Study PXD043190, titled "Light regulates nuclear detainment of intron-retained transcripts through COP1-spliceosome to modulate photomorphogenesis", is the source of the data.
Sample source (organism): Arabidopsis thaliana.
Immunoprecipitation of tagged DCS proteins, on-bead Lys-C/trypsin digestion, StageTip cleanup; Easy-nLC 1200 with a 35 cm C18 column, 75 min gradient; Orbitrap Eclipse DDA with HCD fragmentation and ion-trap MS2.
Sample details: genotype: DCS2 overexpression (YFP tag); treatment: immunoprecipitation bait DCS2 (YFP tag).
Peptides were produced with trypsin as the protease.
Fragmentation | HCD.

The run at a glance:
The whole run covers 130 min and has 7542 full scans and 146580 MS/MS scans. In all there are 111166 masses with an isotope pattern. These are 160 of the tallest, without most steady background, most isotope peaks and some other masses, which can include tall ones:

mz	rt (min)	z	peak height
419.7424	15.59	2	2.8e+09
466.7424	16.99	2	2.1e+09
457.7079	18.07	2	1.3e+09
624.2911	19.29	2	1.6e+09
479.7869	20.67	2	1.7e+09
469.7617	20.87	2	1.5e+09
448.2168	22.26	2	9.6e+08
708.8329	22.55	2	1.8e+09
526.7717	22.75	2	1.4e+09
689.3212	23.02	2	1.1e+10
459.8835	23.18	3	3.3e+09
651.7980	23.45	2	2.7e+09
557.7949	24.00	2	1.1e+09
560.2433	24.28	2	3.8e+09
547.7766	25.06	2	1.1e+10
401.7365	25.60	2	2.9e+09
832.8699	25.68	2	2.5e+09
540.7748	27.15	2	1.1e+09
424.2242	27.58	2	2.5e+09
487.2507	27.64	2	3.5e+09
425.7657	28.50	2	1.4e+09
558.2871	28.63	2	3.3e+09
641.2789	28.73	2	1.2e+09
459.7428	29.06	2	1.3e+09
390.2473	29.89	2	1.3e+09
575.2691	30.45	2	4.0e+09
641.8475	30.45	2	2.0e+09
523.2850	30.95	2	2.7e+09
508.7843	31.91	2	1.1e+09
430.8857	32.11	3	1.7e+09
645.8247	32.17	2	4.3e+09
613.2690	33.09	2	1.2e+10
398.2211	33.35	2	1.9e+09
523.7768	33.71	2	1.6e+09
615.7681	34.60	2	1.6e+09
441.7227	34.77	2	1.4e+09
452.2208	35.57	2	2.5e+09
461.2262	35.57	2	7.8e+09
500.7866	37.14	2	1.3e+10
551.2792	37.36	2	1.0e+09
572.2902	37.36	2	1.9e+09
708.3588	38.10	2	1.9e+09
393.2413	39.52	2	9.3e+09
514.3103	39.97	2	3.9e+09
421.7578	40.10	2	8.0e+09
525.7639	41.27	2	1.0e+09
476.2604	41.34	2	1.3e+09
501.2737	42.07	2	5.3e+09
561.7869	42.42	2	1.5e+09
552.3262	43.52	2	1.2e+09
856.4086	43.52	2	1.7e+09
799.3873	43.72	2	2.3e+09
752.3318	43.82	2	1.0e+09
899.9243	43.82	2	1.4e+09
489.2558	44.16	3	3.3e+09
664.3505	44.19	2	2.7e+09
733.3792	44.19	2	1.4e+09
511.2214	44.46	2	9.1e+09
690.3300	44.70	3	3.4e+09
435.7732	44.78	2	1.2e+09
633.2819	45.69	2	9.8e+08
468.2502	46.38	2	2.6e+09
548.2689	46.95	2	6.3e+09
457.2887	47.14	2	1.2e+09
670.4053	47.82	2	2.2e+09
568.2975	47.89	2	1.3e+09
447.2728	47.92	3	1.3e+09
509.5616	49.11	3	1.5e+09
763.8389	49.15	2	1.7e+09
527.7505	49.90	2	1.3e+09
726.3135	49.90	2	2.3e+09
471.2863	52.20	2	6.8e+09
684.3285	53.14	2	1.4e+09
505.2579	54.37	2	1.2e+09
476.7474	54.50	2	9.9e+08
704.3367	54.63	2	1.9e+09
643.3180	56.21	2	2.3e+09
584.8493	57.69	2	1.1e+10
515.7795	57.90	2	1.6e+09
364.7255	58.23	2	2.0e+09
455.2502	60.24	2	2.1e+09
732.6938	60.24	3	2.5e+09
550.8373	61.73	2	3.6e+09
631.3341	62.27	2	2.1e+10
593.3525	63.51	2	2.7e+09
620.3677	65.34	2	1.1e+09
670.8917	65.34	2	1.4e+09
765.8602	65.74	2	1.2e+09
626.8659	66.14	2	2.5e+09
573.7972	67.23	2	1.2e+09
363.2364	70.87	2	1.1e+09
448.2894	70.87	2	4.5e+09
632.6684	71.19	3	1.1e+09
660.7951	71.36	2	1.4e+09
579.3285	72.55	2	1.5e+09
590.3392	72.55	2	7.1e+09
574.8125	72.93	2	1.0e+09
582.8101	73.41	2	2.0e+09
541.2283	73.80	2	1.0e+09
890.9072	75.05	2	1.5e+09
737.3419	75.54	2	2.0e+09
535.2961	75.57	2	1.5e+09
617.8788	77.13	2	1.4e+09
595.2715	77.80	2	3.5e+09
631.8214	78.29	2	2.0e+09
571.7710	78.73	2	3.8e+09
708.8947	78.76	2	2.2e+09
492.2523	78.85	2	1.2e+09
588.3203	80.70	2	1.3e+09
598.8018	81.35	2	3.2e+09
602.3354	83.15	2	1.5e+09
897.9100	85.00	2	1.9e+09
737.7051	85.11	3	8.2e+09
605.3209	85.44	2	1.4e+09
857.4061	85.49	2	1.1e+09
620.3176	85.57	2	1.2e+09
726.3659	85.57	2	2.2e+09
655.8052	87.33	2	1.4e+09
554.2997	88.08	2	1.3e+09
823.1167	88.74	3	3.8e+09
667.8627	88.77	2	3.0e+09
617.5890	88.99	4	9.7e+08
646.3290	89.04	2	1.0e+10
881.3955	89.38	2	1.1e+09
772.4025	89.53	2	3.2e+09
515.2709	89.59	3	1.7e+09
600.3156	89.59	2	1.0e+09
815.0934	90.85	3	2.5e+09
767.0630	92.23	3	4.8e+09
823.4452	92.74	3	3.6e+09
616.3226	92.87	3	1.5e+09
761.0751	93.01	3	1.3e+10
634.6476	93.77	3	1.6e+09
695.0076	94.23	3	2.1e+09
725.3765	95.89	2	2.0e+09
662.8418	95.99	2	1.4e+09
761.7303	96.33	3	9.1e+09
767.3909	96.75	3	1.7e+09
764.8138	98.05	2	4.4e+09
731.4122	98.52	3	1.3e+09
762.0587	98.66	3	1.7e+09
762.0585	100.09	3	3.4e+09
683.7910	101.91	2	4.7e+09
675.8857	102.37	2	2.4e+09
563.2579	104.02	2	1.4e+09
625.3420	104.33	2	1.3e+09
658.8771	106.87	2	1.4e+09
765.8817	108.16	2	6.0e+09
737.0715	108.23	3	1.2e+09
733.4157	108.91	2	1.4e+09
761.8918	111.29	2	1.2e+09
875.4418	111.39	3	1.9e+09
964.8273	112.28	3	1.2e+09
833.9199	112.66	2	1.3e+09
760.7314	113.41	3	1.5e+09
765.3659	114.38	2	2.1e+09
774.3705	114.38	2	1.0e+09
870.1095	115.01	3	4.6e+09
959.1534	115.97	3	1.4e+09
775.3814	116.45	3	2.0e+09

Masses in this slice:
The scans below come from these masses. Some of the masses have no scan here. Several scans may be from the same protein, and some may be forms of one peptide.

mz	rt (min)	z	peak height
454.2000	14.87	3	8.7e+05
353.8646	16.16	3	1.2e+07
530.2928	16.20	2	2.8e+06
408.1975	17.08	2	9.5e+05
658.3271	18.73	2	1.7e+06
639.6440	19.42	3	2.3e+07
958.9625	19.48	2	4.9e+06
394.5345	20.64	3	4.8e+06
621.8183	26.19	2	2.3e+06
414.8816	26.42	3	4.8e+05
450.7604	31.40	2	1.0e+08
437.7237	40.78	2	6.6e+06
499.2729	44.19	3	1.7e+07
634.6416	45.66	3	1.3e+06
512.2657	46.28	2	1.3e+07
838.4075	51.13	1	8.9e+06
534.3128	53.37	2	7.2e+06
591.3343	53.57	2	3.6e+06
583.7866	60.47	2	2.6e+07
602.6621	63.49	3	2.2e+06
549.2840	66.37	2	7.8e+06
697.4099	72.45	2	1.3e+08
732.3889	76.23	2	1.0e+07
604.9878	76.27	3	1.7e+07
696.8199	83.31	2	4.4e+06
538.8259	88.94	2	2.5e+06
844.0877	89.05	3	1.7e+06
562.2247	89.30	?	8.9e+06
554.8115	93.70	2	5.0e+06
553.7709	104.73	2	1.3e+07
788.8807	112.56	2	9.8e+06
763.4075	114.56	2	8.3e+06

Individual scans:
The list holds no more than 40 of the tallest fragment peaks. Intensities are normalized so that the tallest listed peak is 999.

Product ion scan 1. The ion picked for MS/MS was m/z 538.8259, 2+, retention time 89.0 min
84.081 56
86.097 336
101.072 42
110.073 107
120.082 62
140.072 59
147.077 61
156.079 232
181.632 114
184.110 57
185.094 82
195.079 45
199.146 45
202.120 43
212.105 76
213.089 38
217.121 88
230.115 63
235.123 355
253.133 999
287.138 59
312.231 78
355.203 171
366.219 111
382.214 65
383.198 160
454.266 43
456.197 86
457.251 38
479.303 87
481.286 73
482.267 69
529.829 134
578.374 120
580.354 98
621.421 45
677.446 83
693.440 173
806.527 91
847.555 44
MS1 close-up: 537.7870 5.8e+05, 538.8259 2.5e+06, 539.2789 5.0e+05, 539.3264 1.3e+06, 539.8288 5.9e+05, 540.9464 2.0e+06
Candidates:
1. QTGLVVLLPH [99%]
Protein: a variant or close relative of 2-oxoglutarate dehydrogenase, mitochondrial (At3g55410, F4IWV2)
Peak assignments: {"y1": 156.079, "y2": 253.133, "y3": 366.219, "y4": 479.303, "y5": 578.374, "y6": 677.446, "y8": 847.555, "b2": 230.115, "b3": 287.138, "y2-18": 235.123, "b2-18": 212.105, "b2-17": 213.089, "b4-18": 382.214, "b4-17": 383.198, "b5-18": 481.286, "b5-17": 482.267, "b6-18": 580.354, "b7-18": 693.440, "b8-18": 806.527, "a1": 101.072, "a2": 202.120, "prec-18^2+": 529.829, "int VV": 199.146, "int LVV": 312.231, "imm. L/I": 86.097, "imm. H": 110.073}

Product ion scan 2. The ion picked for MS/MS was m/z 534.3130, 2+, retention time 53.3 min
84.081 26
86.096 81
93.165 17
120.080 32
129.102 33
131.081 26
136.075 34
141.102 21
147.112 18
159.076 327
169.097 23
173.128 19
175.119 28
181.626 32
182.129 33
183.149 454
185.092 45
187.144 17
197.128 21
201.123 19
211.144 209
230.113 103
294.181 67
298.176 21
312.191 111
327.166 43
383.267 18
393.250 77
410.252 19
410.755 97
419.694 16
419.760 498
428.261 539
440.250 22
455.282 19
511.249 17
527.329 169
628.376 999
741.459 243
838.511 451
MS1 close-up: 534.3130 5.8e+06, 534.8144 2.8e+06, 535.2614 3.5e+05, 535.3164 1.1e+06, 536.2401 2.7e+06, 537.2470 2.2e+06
Candidates:
1. TGAPITVPVGR [99%]
Protein: ATP synthase subunit beta-1, mitochondrial (At5g08670, P83483) (or a close relative)
Peak assignments: {"y1": 175.119, "y4": 428.261, "y5": 527.329, "y6": 628.376, "y7": 741.459, "y8": 838.511, "y8^2+": 419.760, "y9^2+": 455.282, "b2": 159.076, "b3": 230.113, "b4": 327.166, "b5": 440.250, "y4-18": 410.252, "y8-18^2+": 410.755, "a2": 131.081, "int AP-28": 141.102, "int AP": 169.097, "int TV-28": 173.128, "int PI-28": 183.149, "int VP": 197.128, "int TV": 201.123, "int PI": 211.144, "int PIT-18": 294.181, "int TVP": 298.176, "int PIT": 312.191, "imm. L/I": 86.096}

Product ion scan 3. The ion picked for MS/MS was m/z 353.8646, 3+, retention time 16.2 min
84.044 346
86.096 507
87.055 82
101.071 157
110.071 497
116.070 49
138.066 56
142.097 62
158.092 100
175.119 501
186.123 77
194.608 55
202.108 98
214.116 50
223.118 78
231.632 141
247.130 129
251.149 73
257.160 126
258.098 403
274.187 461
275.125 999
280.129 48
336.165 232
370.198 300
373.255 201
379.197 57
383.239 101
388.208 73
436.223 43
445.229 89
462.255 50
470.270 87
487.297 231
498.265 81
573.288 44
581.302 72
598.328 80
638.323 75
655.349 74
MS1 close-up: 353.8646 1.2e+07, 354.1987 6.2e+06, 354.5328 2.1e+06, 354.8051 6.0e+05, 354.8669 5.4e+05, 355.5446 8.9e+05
Candidates:
1. HHLGQNVVR [99%]
Protein: ATP synthase subunit beta-1, mitochondrial (At5g08670, P83483) (or a close relative)
Peak assignments: {"y1": 175.119, "y2": 274.187, "y3": 373.255, "y4": 487.297, "b2": 275.125, "b2^2+": 138.066, "b3": 388.208, "b3^2+": 194.608, "b4": 445.229, "b4^2+": 223.118, "b5": 573.288, "y1-17": 158.092, "y2-17": 257.160, "y4-17": 470.270, "y5-17": 598.328, "y6-17": 655.349, "b3-18": 370.198, "a2": 247.130, "int NV-28": 186.123, "int NV": 214.116, "int HL": 251.149, "imm. Q-17": 84.044, "imm. L/I": 86.096, "imm. N": 87.055, "imm. Q": 101.071, "imm. H": 110.071}

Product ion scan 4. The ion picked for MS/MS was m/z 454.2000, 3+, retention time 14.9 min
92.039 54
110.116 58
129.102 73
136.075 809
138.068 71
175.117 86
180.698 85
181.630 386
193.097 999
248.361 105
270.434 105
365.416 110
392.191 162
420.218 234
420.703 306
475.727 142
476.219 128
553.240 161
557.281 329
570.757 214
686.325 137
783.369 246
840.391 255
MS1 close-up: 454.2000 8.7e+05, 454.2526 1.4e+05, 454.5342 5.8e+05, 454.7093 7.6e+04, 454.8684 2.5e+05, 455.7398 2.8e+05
Candidates:
1. GYDGQGPEHSSAR [99%]
Protein: 2-oxoglutarate dehydrogenase, mitochondrial (At3g55410, F4IWV2)
Peak assignments: {"y1": 175.117, "y4": 420.218, "y5": 557.281, "y6": 686.325, "y7": 783.369, "y7^2+": 392.191, "y8": 840.391, "y8^2+": 420.703, "y11^2+": 570.757, "y9-18^2+": 475.727, "y9-17^2+": 476.219, "a2": 193.097, "imm. Y": 136.075}

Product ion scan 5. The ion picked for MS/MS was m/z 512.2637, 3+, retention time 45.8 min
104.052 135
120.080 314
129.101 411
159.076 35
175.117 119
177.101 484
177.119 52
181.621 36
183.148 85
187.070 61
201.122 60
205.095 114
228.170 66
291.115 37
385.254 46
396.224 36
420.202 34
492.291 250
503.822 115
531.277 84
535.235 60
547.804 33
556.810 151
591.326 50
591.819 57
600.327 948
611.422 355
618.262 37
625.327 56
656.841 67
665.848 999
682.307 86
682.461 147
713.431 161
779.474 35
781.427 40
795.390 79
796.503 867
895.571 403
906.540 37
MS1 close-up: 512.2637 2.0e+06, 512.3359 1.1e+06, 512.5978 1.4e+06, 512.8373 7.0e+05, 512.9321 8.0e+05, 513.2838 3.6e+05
Candidates:
1. GFMSENRPVQTLR [99%]
Protein: 2-oxoglutarate dehydrogenase, mitochondrial (At3g55410, F4IWV2)
Peak assignments: {"y1": 175.117, "y6": 713.431, "y8^2+": 492.291, "y9^2+": 556.810, "y10^2+": 600.327, "y11^2+": 665.848, "b2": 205.095, "y9-18^2+": 547.804, "y10-18^2+": 591.326, "y10-17^2+": 591.819, "y11-18^2+": 656.841, "a2": 177.101, "imm. M": 104.052, "imm. F": 120.080}

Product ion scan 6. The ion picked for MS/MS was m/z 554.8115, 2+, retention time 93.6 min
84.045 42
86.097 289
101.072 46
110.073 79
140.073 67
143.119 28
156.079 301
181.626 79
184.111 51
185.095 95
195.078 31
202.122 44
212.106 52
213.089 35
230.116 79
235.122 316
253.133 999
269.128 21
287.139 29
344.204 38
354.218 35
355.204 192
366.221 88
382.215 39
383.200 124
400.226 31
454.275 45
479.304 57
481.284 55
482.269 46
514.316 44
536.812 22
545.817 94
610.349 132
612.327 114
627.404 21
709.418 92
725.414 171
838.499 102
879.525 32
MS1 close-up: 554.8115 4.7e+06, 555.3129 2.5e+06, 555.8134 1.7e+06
Candidates:
1. QTGLVMLLPH [99%]
Protein: 2-oxoglutarate dehydrogenase, mitochondrial (At3g55410, F4IWV2)
Peak assignments: {"y1": 156.079, "y2": 253.133, "y3": 366.221, "y4": 479.304, "y5": 610.349, "y6": 709.418, "y8": 879.525, "b2": 230.116, "b3": 287.139, "b4": 400.226, "y2-18": 235.122, "b2-18": 212.106, "b2-17": 213.089, "b3-18": 269.128, "b4-18": 382.215, "b4-17": 383.200, "b5-18": 481.284, "b5-17": 482.269, "b6-18": 612.327, "b7-18": 725.414, "b8-18": 838.499, "a1": 101.072, "a2": 202.122, "prec-18^2+": 545.817, "int LVM": 344.204, "imm. Q-17": 84.045, "imm. L/I": 86.097, "imm. H": 110.073}

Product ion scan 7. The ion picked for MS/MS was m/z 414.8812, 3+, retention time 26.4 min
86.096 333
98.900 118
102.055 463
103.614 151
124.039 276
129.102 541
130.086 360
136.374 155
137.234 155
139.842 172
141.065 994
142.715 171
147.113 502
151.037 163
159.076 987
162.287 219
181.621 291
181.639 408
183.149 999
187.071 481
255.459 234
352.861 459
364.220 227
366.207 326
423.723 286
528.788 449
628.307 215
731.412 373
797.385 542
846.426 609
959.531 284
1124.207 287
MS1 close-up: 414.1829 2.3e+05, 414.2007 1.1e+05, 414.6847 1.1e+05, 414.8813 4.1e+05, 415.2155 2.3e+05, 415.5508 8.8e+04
Candidates:
1. GEPIDERGEIK [99%]
Protein: ATP synthase subunit beta-1, mitochondrial (At5g08670, P83483) (or a close relative)
Peak assignments: {"y1": 147.113, "y6": 731.412, "y6^2+": 366.207, "y7": 846.426, "y7^2+": 423.723, "y8": 959.531, "y9^2+": 528.788, "y9^3+": 352.861, "b2": 187.071, "b7": 797.385, "y1-18": 129.102, "y1-17": 130.086, "a2": 159.076, "imm. L/I": 86.096, "imm. E": 102.055}

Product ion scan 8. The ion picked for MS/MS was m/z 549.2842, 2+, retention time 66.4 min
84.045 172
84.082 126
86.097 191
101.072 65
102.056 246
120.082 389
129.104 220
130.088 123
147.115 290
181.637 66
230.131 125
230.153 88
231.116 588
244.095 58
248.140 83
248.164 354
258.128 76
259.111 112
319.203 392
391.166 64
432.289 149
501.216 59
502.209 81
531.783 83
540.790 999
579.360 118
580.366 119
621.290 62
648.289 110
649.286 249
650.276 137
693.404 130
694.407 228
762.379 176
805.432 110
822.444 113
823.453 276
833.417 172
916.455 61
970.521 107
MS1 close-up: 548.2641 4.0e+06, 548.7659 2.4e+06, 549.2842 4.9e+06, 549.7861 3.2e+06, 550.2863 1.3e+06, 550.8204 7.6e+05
Candidates:
1. QFENFLATK [99%]
Protein: 2-oxoglutarate dehydrogenase, mitochondrial (At3g55410, F4IWV2)
Peak assignments: {"y1": 147.115, "y2": 248.164, "y3": 319.203, "y4": 432.289, "y5": 579.360, "y6": 693.404, "y7": 822.444, "y1-18": 129.104, "y1-17": 130.088, "y2-18": 230.153, "b2-18": 258.128, "b2-17": 259.111, "b4-18": 501.216, "b5-18": 648.289, "a1": 101.072, "a2": 248.140, "int FEN": 391.166, "imm. E-18": 84.045, "imm. K-17": 84.082, "imm. L/I": 86.097, "imm. E": 102.056, "imm. F": 120.082}

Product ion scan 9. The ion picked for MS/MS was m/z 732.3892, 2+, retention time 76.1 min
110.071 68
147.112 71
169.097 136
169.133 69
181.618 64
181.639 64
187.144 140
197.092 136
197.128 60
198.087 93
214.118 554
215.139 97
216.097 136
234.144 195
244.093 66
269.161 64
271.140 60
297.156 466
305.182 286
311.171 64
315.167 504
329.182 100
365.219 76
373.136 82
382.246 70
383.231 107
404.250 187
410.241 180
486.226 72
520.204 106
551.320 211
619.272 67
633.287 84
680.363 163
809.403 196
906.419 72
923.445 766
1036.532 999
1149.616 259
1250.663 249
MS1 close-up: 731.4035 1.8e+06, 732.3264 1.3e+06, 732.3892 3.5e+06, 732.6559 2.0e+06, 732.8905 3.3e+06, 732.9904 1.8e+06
Candidates:
1. VNTILNEEFVASK [99%]
Protein: 2-oxoglutarate dehydrogenase, mitochondrial (At3g55410, F4IWV2)
Peak assignments: {"y1": 147.112, "y2": 234.144, "y3": 305.182, "y4": 404.250, "y5": 551.320, "y6": 680.363, "y7": 809.403, "y8": 923.445, "y9": 1036.532, "y10": 1149.616, "y11": 1250.663, "b2": 214.118, "b3": 315.167, "y8-17": 906.419, "b2-17": 197.092, "b3-18": 297.156, "b4-18": 410.241, "int TI-28": 187.144, "int TI-18": 197.128, "int NT-18": 198.087, "int TI": 215.139, "int NT": 216.097, "int NE": 244.093, "int NTI-18": 311.171, "int NTI": 329.182, "int NEE": 373.136, "int NEEF": 520.204}

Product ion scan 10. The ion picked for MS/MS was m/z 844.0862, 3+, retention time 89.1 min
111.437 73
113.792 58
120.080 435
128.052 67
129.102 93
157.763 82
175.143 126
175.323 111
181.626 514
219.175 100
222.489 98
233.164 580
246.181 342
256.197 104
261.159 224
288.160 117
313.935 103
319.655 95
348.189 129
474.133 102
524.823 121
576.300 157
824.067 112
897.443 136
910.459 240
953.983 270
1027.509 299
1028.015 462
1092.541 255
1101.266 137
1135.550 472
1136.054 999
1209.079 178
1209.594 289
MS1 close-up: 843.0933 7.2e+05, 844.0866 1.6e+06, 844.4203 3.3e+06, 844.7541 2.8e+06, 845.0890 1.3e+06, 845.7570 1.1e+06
Candidates:
1. IFSEFSGGIRPVDEVGYTGTGDVK [90%]
Protein: 2-oxoglutarate dehydrogenase, mitochondrial (At3g55410, F4IWV2)
Peak assignments: {"y2": 246.181, "y6": 576.300, "y9": 897.443, "y18^2+": 910.459, "y19^2+": 953.983, "y20^2+": 1027.509, "y22^2+": 1135.550, "y23^2+": 1209.079, "b2": 261.159, "b3": 348.189, "y1-18": 129.102, "a2": 233.164, "imm. F": 120.080, "y20^2+ iso1": 1028.015, "y22^2+ iso1": 1136.054}

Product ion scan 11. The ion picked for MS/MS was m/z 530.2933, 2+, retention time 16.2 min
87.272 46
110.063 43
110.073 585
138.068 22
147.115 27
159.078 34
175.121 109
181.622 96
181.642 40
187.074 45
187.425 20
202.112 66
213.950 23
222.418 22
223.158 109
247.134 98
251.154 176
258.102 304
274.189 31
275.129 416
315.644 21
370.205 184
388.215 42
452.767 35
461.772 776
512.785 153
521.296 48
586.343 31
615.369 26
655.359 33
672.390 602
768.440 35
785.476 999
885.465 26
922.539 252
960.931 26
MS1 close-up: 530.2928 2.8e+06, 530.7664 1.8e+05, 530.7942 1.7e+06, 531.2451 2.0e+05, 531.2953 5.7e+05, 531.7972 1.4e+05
Same neutral mass as scan 3, at another charge and at about the same time. The peaks in common include scan 3's b2, b3, y1 and y2.
Candidates:
1. HHLGQNVVR [99%]
Protein: ATP synthase subunit beta-1, mitochondrial (At5g08670, P83483) (or a close relative)
Peak assignments: {"y1": 175.121, "y2": 274.189, "y5": 615.369, "y6": 672.390, "y7": 785.476, "y8": 922.539, "y8^2+": 461.772, "b2": 275.129, "b3": 388.215, "y6-17": 655.359, "y7-17": 768.440, "b3-18": 370.205, "a2": 247.134, "prec-18^2+": 521.296, "int HL-28": 223.158, "int HL": 251.154, "imm. H": 110.073}

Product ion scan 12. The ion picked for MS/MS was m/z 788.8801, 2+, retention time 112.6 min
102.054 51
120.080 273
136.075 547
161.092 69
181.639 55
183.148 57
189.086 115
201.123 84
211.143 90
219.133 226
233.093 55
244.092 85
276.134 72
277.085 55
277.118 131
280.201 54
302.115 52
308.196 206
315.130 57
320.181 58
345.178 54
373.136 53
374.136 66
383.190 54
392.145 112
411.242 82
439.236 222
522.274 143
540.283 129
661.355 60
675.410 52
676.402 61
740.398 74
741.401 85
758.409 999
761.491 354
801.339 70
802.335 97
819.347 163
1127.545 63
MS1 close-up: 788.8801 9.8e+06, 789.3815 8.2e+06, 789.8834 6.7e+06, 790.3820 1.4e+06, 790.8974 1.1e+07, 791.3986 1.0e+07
Candidates:
1. FEDQEGLPPIMTSL [90%]
Protein: ATP synthase subunit beta-1, mitochondrial (At5g08670, P83483) (or a close relative)
Peak assignments: {"y2": 219.133, "y3": 320.181, "y6": 661.355, "y7": 758.409, "b2": 277.118, "b3": 392.145, "b7": 819.347, "y2-18": 201.123, "y7-18": 740.398, "b3-18": 374.136, "b7-18": 801.339, "int TS-28": 161.092, "int LP-28": 183.148, "int TS": 189.086, "int LP": 211.143, "int MT": 233.093, "int DQ": 244.092, "int LPP": 308.196, "int QEG": 315.130, "int EDQ": 373.136, "int PPIM": 439.236, "int PPIMT": 540.283, "imm. E": 102.054, "imm. F": 120.080}

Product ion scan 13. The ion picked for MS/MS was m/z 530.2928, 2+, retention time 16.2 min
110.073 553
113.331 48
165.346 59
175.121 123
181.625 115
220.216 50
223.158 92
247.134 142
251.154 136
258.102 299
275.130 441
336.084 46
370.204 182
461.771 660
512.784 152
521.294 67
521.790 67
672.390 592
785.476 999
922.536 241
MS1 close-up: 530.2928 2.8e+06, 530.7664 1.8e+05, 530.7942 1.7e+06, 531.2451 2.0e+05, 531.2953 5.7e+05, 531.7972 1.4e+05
The same precursor as scan 11 and at about the same time. Shared peaks include that scan's b2, y1, y6, y7, y8 and y8^2+.
Candidates:
1. HHLGQNVVR [99%]
Protein: ATP synthase subunit beta-1, mitochondrial (At5g08670, P83483) (or a close relative)
Peak assignments: {"y1": 175.121, "y6": 672.390, "y7": 785.476, "y8": 922.536, "y8^2+": 461.771, "b2": 275.130, "b3-18": 370.204, "a2": 247.134, "prec-18^2+": 521.294, "prec-17^2+": 521.790, "int HL-28": 223.158, "int HL": 251.154, "imm. H": 110.073}

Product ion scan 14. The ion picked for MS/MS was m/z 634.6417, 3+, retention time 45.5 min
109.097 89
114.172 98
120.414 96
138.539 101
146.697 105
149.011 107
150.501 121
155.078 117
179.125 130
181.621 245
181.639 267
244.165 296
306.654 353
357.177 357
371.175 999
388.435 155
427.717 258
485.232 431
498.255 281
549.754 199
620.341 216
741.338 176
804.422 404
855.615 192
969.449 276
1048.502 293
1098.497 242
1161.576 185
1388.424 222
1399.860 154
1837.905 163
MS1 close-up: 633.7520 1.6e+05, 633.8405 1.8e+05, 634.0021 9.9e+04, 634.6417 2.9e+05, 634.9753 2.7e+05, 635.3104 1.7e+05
Candidates:
1. RFGHNEIDEPSFTQPK [99%]
Protein: 2-oxoglutarate dehydrogenase, mitochondrial (At3g55410, F4IWV2)
Peak assignments: {"y2": 244.165, "y5": 620.341, "y7": 804.422, "y9": 1048.502, "y10": 1161.576, "b4": 498.255, "b5^2+": 306.654, "b6": 741.338, "b6^2+": 371.175, "b7^2+": 427.717, "b8": 969.449, "b8^2+": 485.232, "b9": 1098.497, "b9^2+": 549.754, "int NEI": 357.177}

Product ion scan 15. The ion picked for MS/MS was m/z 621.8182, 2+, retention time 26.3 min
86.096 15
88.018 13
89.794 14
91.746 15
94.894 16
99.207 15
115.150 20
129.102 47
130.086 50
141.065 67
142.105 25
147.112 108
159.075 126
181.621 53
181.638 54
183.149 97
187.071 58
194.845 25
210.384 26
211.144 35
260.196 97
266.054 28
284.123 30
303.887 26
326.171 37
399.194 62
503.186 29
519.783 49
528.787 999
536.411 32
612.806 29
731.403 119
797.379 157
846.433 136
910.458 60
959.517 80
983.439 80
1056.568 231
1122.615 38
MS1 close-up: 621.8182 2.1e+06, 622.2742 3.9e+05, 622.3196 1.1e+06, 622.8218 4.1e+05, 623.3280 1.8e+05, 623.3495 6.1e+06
Same neutral mass as scan 7, at another charge and at about the same time. The peaks in common include scan 7's b2, b7, y1, y6, y7, y8 and y9^2+.
Candidates:
1. GEPIDERGEIK [99%]
Protein: ATP synthase subunit beta-1, mitochondrial (At5g08670, P83483) (or a close relative)
Peak assignments: {"y1": 147.112, "y2": 260.196, "y6": 731.403, "y7": 846.433, "y8": 959.517, "y9": 1056.568, "y9^2+": 528.787, "b2": 187.071, "b3": 284.123, "b7": 797.379, "b7^2+": 399.194, "b9": 983.439, "y1-18": 129.102, "y1-17": 130.086, "y9-18^2+": 519.783, "a2": 159.075, "prec-18^2+": 612.806, "int PI-28": 183.149, "int PI": 211.144, "int PID": 326.171, "imm. L/I": 86.096}

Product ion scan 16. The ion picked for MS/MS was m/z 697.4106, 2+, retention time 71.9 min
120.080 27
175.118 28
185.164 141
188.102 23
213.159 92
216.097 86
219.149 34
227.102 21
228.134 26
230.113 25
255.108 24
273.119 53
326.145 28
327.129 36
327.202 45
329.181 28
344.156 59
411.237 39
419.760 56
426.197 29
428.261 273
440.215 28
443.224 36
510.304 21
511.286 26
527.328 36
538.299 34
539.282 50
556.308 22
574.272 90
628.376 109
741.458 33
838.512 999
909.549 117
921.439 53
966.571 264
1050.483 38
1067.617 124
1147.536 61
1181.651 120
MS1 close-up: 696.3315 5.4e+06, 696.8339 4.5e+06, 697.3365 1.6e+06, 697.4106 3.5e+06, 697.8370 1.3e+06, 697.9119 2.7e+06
Compared with scan 2, this peptide measures about 326.20 Da heavier. Recurring here: scan 2's y1, y4, y5, y6, y7, y8 and y8^2+. Moved by the same mass: scan 2's b3 to 556.308 (b6 here).
Candidates:
1. VLNTGAPITVPVGR [99%]
Protein: ATP synthase subunit beta-1, mitochondrial (At5g08670, P83483) (or a close relative)
Peak assignments: {"y1": 175.118, "y4": 428.261, "y5": 527.328, "y6": 628.376, "y7": 741.458, "y8": 838.512, "y8^2+": 419.760, "y9": 909.549, "y11": 1067.617, "y12": 1181.651, "b2": 213.159, "b3": 327.202, "b6": 556.308, "y4-17": 411.237, "y5-17": 510.304, "b6-18": 538.299, "b6-17": 539.282, "a2": 185.164, "int NT-28": 188.102, "int NT": 216.097, "int LN": 228.134, "int TGA": 230.113, "int NTG-18": 255.108, "int NTG": 273.119, "int LNT": 329.181, "int NTGA": 344.156}

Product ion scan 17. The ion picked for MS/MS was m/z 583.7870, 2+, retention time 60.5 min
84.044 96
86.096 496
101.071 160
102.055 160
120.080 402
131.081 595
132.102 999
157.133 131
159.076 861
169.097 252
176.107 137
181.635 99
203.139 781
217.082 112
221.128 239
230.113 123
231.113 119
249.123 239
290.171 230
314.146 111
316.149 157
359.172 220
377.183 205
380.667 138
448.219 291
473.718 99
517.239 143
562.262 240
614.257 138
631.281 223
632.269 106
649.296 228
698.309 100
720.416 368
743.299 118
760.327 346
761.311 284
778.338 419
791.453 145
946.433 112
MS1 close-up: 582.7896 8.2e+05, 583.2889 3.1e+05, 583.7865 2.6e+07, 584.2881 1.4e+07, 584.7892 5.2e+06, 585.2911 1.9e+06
Candidates:
1. FTQANSEVSAL [99%]
Protein: ATP synthase subunit beta-1, mitochondrial (At5g08670, P83483) (or a close relative)
Peak assignments: {"y1": 132.102, "y2": 203.139, "y3": 290.171, "b2": 249.123, "b3": 377.183, "b4": 448.219, "b5": 562.262, "b6": 649.296, "b7": 778.338, "b2-18": 231.113, "b3-18": 359.172, "b6-18": 631.281, "b6-17": 632.269, "b7-18": 760.327, "b7-17": 761.311, "b9-18": 946.433, "a2": 221.128, "int SA-28": 131.081, "int SA": 159.076, "int SE": 217.082, "int TQ": 230.113, "int QAN": 314.146, "int SEV": 316.149, "imm. E-18": 84.044, "imm. L/I": 86.096, "imm. Q": 101.071, "imm. E": 102.055, "imm. F": 120.080}

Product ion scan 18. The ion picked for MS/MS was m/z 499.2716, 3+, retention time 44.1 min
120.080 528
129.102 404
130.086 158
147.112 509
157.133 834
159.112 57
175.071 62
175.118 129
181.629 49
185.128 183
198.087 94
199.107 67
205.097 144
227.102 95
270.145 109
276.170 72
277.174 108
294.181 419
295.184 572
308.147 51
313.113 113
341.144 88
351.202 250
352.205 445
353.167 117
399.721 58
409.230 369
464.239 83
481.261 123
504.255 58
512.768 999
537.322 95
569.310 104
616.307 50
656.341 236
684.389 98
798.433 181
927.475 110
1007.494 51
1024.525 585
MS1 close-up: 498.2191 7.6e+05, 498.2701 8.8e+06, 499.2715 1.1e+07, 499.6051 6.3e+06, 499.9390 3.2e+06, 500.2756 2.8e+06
Candidates:
1. AISSLPENFKPHR [99%]
Protein: 2-oxoglutarate dehydrogenase, mitochondrial (At3g55410, F4IWV2)
Peak assignments: {"y1": 175.118, "y3": 409.230, "y4": 537.322, "y5": 684.389, "y6": 798.433, "y6^2+": 399.721, "y7": 927.475, "y7^2+": 464.239, "y8": 1024.525, "y8^2+": 512.768, "y9^2+": 569.310, "y11^2+": 656.341, "b2": 185.128, "y8-17": 1007.494, "y8-17^2+": 504.255, "a2": 157.133, "int SS": 175.071, "int PE-28": 199.107, "int PE": 227.102, "int FK": 276.170, "int PEN": 341.144, "int PENFK": 616.307, "imm. F": 120.080}

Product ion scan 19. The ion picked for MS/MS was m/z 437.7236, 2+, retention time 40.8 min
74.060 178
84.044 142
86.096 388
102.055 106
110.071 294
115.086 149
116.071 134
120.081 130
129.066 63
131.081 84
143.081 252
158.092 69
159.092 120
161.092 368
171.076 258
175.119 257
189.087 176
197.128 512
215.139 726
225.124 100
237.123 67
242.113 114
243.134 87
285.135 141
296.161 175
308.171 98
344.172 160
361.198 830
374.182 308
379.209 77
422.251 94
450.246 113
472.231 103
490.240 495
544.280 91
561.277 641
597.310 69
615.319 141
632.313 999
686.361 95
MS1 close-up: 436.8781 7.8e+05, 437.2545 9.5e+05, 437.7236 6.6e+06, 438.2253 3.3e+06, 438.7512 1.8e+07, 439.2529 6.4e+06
Candidates:
1. ELAAEWR [99%]
Protein: 2-oxoglutarate dehydrogenase, mitochondrial (At3g55410, F4IWV2)
Peak assignments: {"y1": 175.119, "y2": 361.198, "y3": 490.240, "y4": 561.277, "y5": 632.313, "b2": 243.134, "y1-17": 158.092, "y2-17": 344.172, "y3-18": 472.231, "b2-18": 225.124, "b3-18": 296.161, "a1": 102.055, "a2": 215.139, "int AA-28": 115.086, "int AA": 143.081, "imm. E-18": 84.044, "imm. L/I": 86.096, "imm. W": 159.092}

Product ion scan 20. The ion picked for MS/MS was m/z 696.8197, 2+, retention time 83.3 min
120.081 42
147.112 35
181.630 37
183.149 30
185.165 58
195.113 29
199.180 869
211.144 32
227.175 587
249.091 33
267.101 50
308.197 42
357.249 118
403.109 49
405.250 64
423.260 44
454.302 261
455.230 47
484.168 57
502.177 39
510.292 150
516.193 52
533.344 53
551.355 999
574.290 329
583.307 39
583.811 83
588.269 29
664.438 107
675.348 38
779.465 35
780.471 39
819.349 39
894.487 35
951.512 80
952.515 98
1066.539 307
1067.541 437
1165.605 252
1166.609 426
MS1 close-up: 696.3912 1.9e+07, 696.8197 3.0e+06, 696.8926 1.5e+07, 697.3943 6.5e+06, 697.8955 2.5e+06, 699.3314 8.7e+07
Candidates:
1. FEDQEGLPPIM[Oxidation]T [50%]
Protein: ATP synthase subunit beta-1, mitochondrial (At5g08670, P83483) (or a close relative), if the peptide is right
Peak assignments: {"y2": 267.101, "y5": 574.290, "b7": 819.349, "y2-18": 249.091, "y5-64": 510.292, "imm. F": 120.081}

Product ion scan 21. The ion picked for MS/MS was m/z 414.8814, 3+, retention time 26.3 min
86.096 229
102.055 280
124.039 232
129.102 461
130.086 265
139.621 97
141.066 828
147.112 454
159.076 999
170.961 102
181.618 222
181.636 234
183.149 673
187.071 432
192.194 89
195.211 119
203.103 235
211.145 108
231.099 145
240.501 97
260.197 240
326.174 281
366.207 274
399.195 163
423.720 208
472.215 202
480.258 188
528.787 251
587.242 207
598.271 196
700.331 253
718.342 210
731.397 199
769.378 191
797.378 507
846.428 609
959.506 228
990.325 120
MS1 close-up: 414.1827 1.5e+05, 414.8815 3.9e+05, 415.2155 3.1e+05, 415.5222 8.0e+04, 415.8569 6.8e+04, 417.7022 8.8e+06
Same neutral mass as scan 15, at another charge and at about the same time. Recurring here: scan 15's b7, b7^2+, y1, y2, y6, y7, y8 and y9^2+.
Candidates:
1. GEPIDERGEIK [99%]
Protein: ATP synthase subunit beta-1, mitochondrial (At5g08670, P83483) (or a close relative)
Peak assignments: {"y1": 147.112, "y2": 260.197, "y6": 731.397, "y6^2+": 366.207, "y7": 846.428, "y7^2+": 423.720, "y8": 959.506, "y8^2+": 480.258, "y9^2+": 528.787, "b2": 187.071, "b7": 797.378, "b7^2+": 399.195, "y1-18": 129.102, "y1-17": 130.086, "a2": 159.076, "a7": 769.378, "int PI-28": 183.149, "int PI": 211.145, "int ERGE": 472.215, "imm. L/I": 86.096, "imm. E": 102.055}

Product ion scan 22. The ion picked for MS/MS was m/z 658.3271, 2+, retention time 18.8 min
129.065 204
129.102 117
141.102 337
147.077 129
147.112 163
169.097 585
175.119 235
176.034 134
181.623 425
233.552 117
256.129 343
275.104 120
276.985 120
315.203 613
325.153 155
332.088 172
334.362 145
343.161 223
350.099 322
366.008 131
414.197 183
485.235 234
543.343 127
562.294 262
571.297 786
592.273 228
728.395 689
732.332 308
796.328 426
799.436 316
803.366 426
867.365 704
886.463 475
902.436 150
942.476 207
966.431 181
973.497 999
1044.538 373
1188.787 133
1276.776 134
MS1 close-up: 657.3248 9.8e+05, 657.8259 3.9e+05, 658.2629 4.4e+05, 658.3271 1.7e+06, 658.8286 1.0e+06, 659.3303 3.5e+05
Candidates:
1. SSPASSAAPSSAPAK [99%]
Protein: ATP synthase subunit beta-1, mitochondrial (At5g08670, P83483) (or a close relative)
Peak assignments: {"y1": 147.112, "y3": 315.203, "y8": 728.395, "y9": 799.436, "y10": 886.463, "y11": 973.497, "y12": 1044.538, "y13^2+": 571.297, "b4": 343.161, "y1-18": 129.102, "y13-18^2+": 562.294, "b4-18": 325.153, "a2": 147.077, "int PA-28": 141.102, "int PA": 169.097, "int SPA": 256.129, "int PASSA": 414.197, "int PASSAA": 485.235}

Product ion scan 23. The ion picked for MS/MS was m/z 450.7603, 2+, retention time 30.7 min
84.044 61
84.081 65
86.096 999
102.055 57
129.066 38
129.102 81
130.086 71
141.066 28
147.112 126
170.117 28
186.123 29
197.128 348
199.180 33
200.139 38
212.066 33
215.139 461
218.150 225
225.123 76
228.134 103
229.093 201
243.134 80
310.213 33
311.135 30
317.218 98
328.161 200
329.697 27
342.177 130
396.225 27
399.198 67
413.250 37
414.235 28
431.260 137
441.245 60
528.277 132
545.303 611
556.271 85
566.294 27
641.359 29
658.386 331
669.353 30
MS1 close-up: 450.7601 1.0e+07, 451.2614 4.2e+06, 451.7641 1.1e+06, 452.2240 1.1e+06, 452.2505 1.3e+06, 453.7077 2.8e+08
Candidates:
1. ELINNVAK [99%]
Protein: ATP synthase subunit beta-1, mitochondrial (At5g08670, P83483) (or a close relative)
Peak assignments: {"y1": 147.112, "y2": 218.150, "y3": 317.218, "y4": 431.260, "y5": 545.303, "y6": 658.386, "y6^2+": 329.697, "b2": 243.134, "y1-18": 129.102, "y1-17": 130.086, "y2-18": 200.139, "y4-18": 413.250, "y4-17": 414.235, "y5-17": 528.277, "y6-17": 641.359, "b2-18": 225.123, "b5-18": 566.294, "a1": 102.055, "a2": 215.139, "int IN": 228.134, "int NN": 229.093, "int NNV": 328.161, "int INN": 342.177, "int NNVA": 399.198, "int INNV": 441.245, "imm. E-18": 84.044, "imm. K-17": 84.081, "imm. L/I": 86.096}

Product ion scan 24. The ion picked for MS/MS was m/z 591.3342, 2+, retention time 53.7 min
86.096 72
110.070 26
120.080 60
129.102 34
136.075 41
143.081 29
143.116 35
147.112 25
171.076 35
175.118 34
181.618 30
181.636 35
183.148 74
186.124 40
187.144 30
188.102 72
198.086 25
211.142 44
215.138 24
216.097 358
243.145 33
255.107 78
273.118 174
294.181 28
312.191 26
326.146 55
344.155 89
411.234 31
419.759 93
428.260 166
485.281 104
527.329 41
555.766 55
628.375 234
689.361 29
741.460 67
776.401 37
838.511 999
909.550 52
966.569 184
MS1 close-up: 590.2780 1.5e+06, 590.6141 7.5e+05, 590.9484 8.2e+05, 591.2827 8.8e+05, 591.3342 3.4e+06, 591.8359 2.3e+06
Relative to scan 2, this peptide measures about 114.04 Da heavier. The peaks in common include scan 2's y1, y4, y5, y6, y7, y8 and y8^2+. Moved by the same mass: scan 2's b2 to 273.118 (b3 here), b3 to 344.155 (b4 here).
Candidates:
1. NTGAPITVPVGR [99%]
Protein: ATP synthase subunit beta-1, mitochondrial (At5g08670, P83483) (or a close relative)
Peak assignments: {"y1": 175.118, "y4": 428.260, "y5": 527.329, "y6": 628.375, "y7": 741.460, "y8": 838.511, "y8^2+": 419.759, "y9": 909.550, "y10": 966.569, "b2": 216.097, "b3": 273.118, "b4": 344.155, "y4-17": 411.234, "b2-18": 198.086, "b3-18": 255.107, "b4-18": 326.146, "a2": 188.102, "int PI-28": 183.148, "int IT-28": 187.144, "int PI": 211.142, "int IT": 215.138, "int PIT-18": 294.181, "int PIT": 312.191, "imm. L/I": 86.096}

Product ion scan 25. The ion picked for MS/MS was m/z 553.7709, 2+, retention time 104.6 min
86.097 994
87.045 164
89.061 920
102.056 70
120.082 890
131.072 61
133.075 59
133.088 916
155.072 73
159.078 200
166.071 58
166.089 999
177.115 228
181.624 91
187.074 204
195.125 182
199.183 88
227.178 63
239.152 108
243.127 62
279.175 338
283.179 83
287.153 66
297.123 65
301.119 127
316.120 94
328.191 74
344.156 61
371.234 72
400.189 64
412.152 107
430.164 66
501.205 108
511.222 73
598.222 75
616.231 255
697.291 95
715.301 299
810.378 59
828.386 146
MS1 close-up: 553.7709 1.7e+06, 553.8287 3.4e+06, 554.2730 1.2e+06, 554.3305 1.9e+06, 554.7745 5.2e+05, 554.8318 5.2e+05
Candidates:
1. DAEGQDVLLF [99%]
Protein: ATP synthase subunit beta-1, mitochondrial (At5g08670, P83483) (or a close relative)
Peak assignments: {"y1": 166.089, "y2": 279.175, "b2": 187.074, "b3": 316.120, "b5": 501.205, "b6": 616.231, "b7": 715.301, "b8": 828.386, "b6-18": 598.222, "b7-18": 697.291, "b8-18": 810.378, "a2": 159.078, "int LL-28": 199.183, "int LL": 227.178, "int GQD": 301.119, "int DVL": 328.191, "int GQDV": 400.189, "int EGQD": 430.164, "imm. L/I": 86.097, "imm. E": 102.056, "imm. F": 120.082}

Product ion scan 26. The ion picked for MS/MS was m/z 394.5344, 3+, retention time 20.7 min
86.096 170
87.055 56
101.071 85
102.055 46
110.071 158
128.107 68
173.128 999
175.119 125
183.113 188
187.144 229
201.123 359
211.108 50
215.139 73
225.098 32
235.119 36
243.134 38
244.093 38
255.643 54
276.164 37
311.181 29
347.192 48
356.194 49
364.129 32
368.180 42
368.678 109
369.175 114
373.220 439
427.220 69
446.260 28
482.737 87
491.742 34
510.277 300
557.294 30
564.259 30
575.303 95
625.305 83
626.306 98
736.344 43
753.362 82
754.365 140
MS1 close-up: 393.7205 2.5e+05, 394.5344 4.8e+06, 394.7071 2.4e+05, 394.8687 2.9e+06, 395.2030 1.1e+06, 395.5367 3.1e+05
Candidates:
1. SLEVQDHPTR [99%]
Protein: ATP synthase subunit beta-1, mitochondrial (At5g08670, P83483) (or a close relative)
Peak assignments: {"y1": 175.119, "y2": 276.164, "y3": 373.220, "y4": 510.277, "y4^2+": 255.643, "y5": 625.305, "y6": 753.362, "b2": 201.123, "b5": 557.294, "y3-17": 356.194, "y6-18^2+": 368.180, "b2-18": 183.113, "a2": 173.128, "int LE-28": 215.139, "int HP": 235.119, "int LE": 243.134, "int QD": 244.093, "imm. L/I": 86.096, "imm. Q": 101.071, "imm. E": 102.055, "imm. H": 110.071}

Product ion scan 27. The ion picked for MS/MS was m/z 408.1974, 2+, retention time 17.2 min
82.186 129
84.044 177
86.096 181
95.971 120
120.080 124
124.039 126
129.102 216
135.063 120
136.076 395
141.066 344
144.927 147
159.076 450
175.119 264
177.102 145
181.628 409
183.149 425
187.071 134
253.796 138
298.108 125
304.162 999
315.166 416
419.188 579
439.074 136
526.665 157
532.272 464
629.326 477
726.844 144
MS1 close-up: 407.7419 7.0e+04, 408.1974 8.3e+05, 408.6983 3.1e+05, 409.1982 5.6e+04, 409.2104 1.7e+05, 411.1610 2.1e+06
Compared with scan 7, this peptide measures about 427.24 Da lighter. Recurring here: that scan's b2. Moved by the same mass, divided by the ion's charge: scan 7's y6 to 304.162 (y2 here), y7 to 419.188 (y3 here), y9^2+ to 315.166 (y5^2+ here).
Candidates:
1. GEPIDER [99%]
Protein: ATP synthase subunit beta-1, mitochondrial (At5g08670, P83483) (or a close relative)
Peak assignments: {"y1": 175.119, "y2": 304.162, "y3": 419.188, "y4": 532.272, "y5": 629.326, "y5^2+": 315.166, "b2": 187.071, "a2": 159.076, "imm. E-18": 84.044, "imm. L/I": 86.096}

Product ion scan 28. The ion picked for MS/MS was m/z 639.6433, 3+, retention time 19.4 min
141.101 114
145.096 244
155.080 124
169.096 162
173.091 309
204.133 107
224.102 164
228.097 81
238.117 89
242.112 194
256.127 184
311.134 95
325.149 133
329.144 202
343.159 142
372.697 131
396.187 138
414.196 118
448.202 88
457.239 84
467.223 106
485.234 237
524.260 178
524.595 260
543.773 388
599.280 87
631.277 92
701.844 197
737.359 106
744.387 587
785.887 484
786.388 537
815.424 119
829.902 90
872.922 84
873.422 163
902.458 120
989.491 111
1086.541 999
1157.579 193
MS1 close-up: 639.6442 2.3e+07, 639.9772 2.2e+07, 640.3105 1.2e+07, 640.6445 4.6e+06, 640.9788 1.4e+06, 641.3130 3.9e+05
Candidates:
1. ATSSPASSAAPSSAPAKDEGK [99%]
Protein: ATP synthase subunit beta-1, mitochondrial (At5g08670, P83483) (or a close relative)
Peak assignments: {"y2": 204.133, "y4": 448.202, "y7": 744.387, "y7^2+": 372.697, "y8": 815.424, "y9": 902.458, "y10": 989.491, "y11": 1086.541, "y11^2+": 543.773, "y12": 1157.579, "y15^2+": 701.844, "y16^2+": 737.359, "y17^2+": 785.887, "y19^2+": 872.922, "b2": 173.091, "b2-18": 155.080, "b3-18": 242.112, "b4-18": 329.144, "a2": 145.096, "int PA-28": 141.101, "int PA": 169.096, "int SPA-18": 238.117, "int SPA": 256.127, "int SSPA": 343.159, "int PASSA": 414.196, "int PASSAA": 485.234, "y17^2+ iso1": 786.388, "y19^2+ iso1": 873.422}

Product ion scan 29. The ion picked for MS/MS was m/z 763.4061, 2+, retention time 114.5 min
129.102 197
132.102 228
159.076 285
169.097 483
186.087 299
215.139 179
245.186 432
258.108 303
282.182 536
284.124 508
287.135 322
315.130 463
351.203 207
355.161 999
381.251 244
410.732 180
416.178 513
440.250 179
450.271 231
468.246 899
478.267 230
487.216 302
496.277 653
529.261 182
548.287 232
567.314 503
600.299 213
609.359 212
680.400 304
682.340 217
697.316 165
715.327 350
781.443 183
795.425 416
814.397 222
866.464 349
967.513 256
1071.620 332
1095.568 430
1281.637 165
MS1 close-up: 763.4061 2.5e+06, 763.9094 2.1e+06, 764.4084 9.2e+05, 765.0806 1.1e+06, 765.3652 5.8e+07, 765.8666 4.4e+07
Candidates:
1. DAPALVDLATGQEIL [99%]
Protein: ATP synthase subunit beta-1, mitochondrial (At5g08670, P83483) (or a close relative)
Peak assignments: {"y1": 132.102, "y2": 245.186, "b3": 284.124, "b4": 355.161, "b5": 468.246, "b6": 567.314, "b7": 682.340, "b8": 795.425, "b9": 866.464, "b10": 967.513, "b13": 1281.637, "a2": 159.076, "a5": 440.250, "int PAL": 282.182, "int TGQ": 287.135, "int GQE": 315.130, "int PALV": 381.251, "int TGQE": 416.178, "int PALVD": 496.277, "int PALVDL": 609.359}

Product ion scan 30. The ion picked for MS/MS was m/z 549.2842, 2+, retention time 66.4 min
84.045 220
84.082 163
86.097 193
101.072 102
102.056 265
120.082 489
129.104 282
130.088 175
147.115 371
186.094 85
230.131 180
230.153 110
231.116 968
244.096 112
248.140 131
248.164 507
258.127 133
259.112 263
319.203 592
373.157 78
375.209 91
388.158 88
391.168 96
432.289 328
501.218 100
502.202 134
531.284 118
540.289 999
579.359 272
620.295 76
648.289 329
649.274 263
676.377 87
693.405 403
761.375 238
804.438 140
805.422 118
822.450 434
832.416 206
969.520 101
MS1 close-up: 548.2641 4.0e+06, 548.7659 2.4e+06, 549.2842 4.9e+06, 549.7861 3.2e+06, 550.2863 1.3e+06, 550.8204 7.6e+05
The same precursor as scan 8 and at about the same time. Recurring here: that scan's y1, y2, y3, y4, y5, y6 and y7.
Candidates:
1. QFENFLATK [99%]
Protein: 2-oxoglutarate dehydrogenase, mitochondrial (At3g55410, F4IWV2)
Peak assignments: {"y1": 147.115, "y2": 248.164, "y3": 319.203, "y4": 432.289, "y5": 579.359, "y6": 693.405, "y7": 822.450, "y8": 969.520, "y1-18": 129.104, "y1-17": 130.088, "y2-18": 230.153, "y6-17": 676.377, "y7-18": 804.438, "y7-17": 805.422, "b2-18": 258.127, "b2-17": 259.112, "b3-17": 388.158, "b4-18": 501.218, "b4-17": 502.202, "b5-18": 648.289, "b5-17": 649.274, "b6-18": 761.375, "b7-18": 832.416, "a1": 101.072, "a2": 248.140, "prec-18^2+": 540.289, "int EN": 244.096, "int FEN-18": 373.157, "int NFL": 375.209, "int FEN": 391.168, "imm. E-18": 84.045, "imm. K-17": 84.082, "imm. L/I": 86.097, "imm. E": 102.056, "imm. F": 120.082}

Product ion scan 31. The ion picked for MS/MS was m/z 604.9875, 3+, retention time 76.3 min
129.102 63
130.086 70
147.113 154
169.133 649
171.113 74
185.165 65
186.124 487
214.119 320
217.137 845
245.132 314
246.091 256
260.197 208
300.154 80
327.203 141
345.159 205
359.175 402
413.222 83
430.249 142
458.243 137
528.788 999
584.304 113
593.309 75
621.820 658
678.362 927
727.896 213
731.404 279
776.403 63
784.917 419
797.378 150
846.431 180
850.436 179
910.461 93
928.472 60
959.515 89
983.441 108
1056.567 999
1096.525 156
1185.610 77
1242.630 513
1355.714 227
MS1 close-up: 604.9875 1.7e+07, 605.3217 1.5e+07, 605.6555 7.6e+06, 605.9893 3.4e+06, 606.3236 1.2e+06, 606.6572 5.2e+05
Relative to scan 21, this peptide measures about 570.32 Da heavier. Shared peaks include that scan's y1, y2, y6, y7, y8 and y9^2+.
Candidates:
1. IMNVLGEPIDERGEIK [99%]
Protein: ATP synthase subunit beta-1, mitochondrial (At5g08670, P83483) (or a close relative)
Peak assignments: {"y1": 147.113, "y2": 260.197, "y6": 731.404, "y7": 846.431, "y8": 959.515, "y9": 1056.567, "y9^2+": 528.788, "y10": 1185.610, "y10^2+": 593.309, "y11": 1242.630, "y11^2+": 621.820, "y12": 1355.714, "y12^2+": 678.362, "y13^2+": 727.896, "y14^2+": 784.917, "y15^2+": 850.436, "b2": 245.132, "b3": 359.175, "b4": 458.243, "y1-18": 129.102, "y1-17": 130.086, "y10-18^2+": 584.304, "y14-17^2+": 776.403, "a2": 217.137, "a4": 430.249, "int LG": 171.113, "int NV-28": 186.124, "int NV": 214.119, "int MN": 246.091, "int LGE": 300.154, "int NVL": 327.203, "int MNV": 345.159}

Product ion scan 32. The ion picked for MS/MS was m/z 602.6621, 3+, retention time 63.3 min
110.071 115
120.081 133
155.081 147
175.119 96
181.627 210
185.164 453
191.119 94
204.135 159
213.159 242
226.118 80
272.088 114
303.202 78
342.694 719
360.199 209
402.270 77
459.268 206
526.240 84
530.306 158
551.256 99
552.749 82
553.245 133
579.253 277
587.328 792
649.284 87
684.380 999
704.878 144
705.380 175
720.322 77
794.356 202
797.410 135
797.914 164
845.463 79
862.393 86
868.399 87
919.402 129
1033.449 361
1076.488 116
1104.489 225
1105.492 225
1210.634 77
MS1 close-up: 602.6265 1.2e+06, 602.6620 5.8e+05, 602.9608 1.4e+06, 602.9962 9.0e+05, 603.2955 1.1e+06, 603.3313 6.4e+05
Candidates:
1. LVANPSHLEAADSVVVGK [90%]
Protein: 2-oxoglutarate dehydrogenase, mitochondrial (At3g55410, F4IWV2)
Peak assignments: {"y2": 204.135, "y3": 303.202, "y4": 402.270, "y9": 845.463, "y14^2+": 704.878, "y16^2+": 797.410, "b2": 213.159, "b7^2+": 360.199, "a2": 185.164, "imm. H": 110.071, "y14^2+ iso1": 705.380, "y16^2+ iso1": 797.914}

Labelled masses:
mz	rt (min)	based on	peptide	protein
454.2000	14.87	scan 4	GYDGQGPEHSSAR	2-oxoglutarate dehydrogenase, mitochondrial (F4IWV2)
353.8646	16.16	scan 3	HHLGQNVVR	At5g08670 (or a close relative)
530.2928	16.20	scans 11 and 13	HHLGQNVVR	At5g08670 (or a close relative)
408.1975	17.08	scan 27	GEPIDER	At5g08670 (or a close relative)
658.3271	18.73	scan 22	SSPASSAAPSSAPAK	At5g08670 (or a close relative)
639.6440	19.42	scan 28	ATSSPASSAAPSSAPAKDEGK	At5g08670 (or a close relative)
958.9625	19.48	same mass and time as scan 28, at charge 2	ATSSPASSAAPSSAPAKDEGK	At5g08670 (or a close relative)
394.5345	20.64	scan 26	SLEVQDHPTR	At5g08670 (or a close relative)
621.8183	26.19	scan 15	GEPIDERGEIK	At5g08670 (or a close relative)
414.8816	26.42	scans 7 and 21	GEPIDERGEIK	At5g08670 (or a close relative)
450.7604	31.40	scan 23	ELINNVAK	At5g08670 (or a close relative)
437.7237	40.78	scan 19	ELAAEWR	2-oxoglutarate dehydrogenase, mitochondrial (F4IWV2)
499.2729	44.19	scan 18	AISSLPENFKPHR	2-oxoglutarate dehydrogenase, mitochondrial (F4IWV2)
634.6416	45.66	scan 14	RFGHNEIDEPSFTQPK	2-oxoglutarate dehydrogenase, mitochondrial (F4IWV2)
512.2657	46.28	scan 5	GFMSENRPVQTLR	2-oxoglutarate dehydrogenase, mitochondrial (F4IWV2)
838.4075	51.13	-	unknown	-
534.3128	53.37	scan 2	TGAPITVPVGR	At5g08670 (or a close relative)
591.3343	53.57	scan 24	NTGAPITVPVGR	At5g08670 (or a close relative)
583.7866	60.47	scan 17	FTQANSEVSAL	At5g08670 (or a close relative)
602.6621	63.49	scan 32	LVANPSHLEAADSVVVGK	2-oxoglutarate dehydrogenase, mitochondrial (F4IWV2)
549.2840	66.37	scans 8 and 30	QFENFLATK	2-oxoglutarate dehydrogenase, mitochondrial (F4IWV2)
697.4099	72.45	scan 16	VLNTGAPITVPVGR	At5g08670 (or a close relative)
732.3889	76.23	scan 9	VNTILNEEFVASK	2-oxoglutarate dehydrogenase, mitochondrial (F4IWV2)
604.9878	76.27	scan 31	IMNVLGEPIDERGEIK	At5g08670 (or a close relative)
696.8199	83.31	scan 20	FEDQEGLPPIM[Oxidation]T (only a guess)	At5g08670 (or a close relative), if the peptide is right
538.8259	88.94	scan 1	QTGLVVLLPH	a variant or close relative of 2-oxoglutarate dehydrogenase, mitochondrial (F4IWV2)
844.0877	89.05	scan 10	IFSEFSGGIRPVDEVGYTGTGDVK	2-oxoglutarate dehydrogenase, mitochondrial (F4IWV2)
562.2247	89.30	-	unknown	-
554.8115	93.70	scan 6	QTGLVMLLPH	2-oxoglutarate dehydrogenase, mitochondrial (F4IWV2)
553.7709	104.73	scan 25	DAEGQDVLLF	At5g08670 (or a close relative)
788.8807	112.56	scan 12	FEDQEGLPPIMTSL	At5g08670 (or a close relative)
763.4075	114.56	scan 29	DAPALVDLATGQEIL	At5g08670 (or a close relative)

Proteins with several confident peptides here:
- Scans 1, 4, 5, 6, 8, 9, 10, 14, 18, 19, 30 and 32: 11 peptides of 2-oxoglutarate dehydrogenase, mitochondrial (At3g55410, F4IWV2) or of its close relatives.
- Scans 2, 3, 7, 11, 12, 13, 15, 16, 17, 21, 22, 23, 24, 25, 26, 27, 28, 29 and 31: 15 peptides of ATP synthase subunit beta-1, mitochondrial (At5g08670, P83483). These scans cover residues 52-72, 98-119, 126-134, 150-163, 169-184, 194-208, 243-250, 322-331 and 338-348 of its 556 residues. Each could also come from a close relative. Scan 20 may belong here too.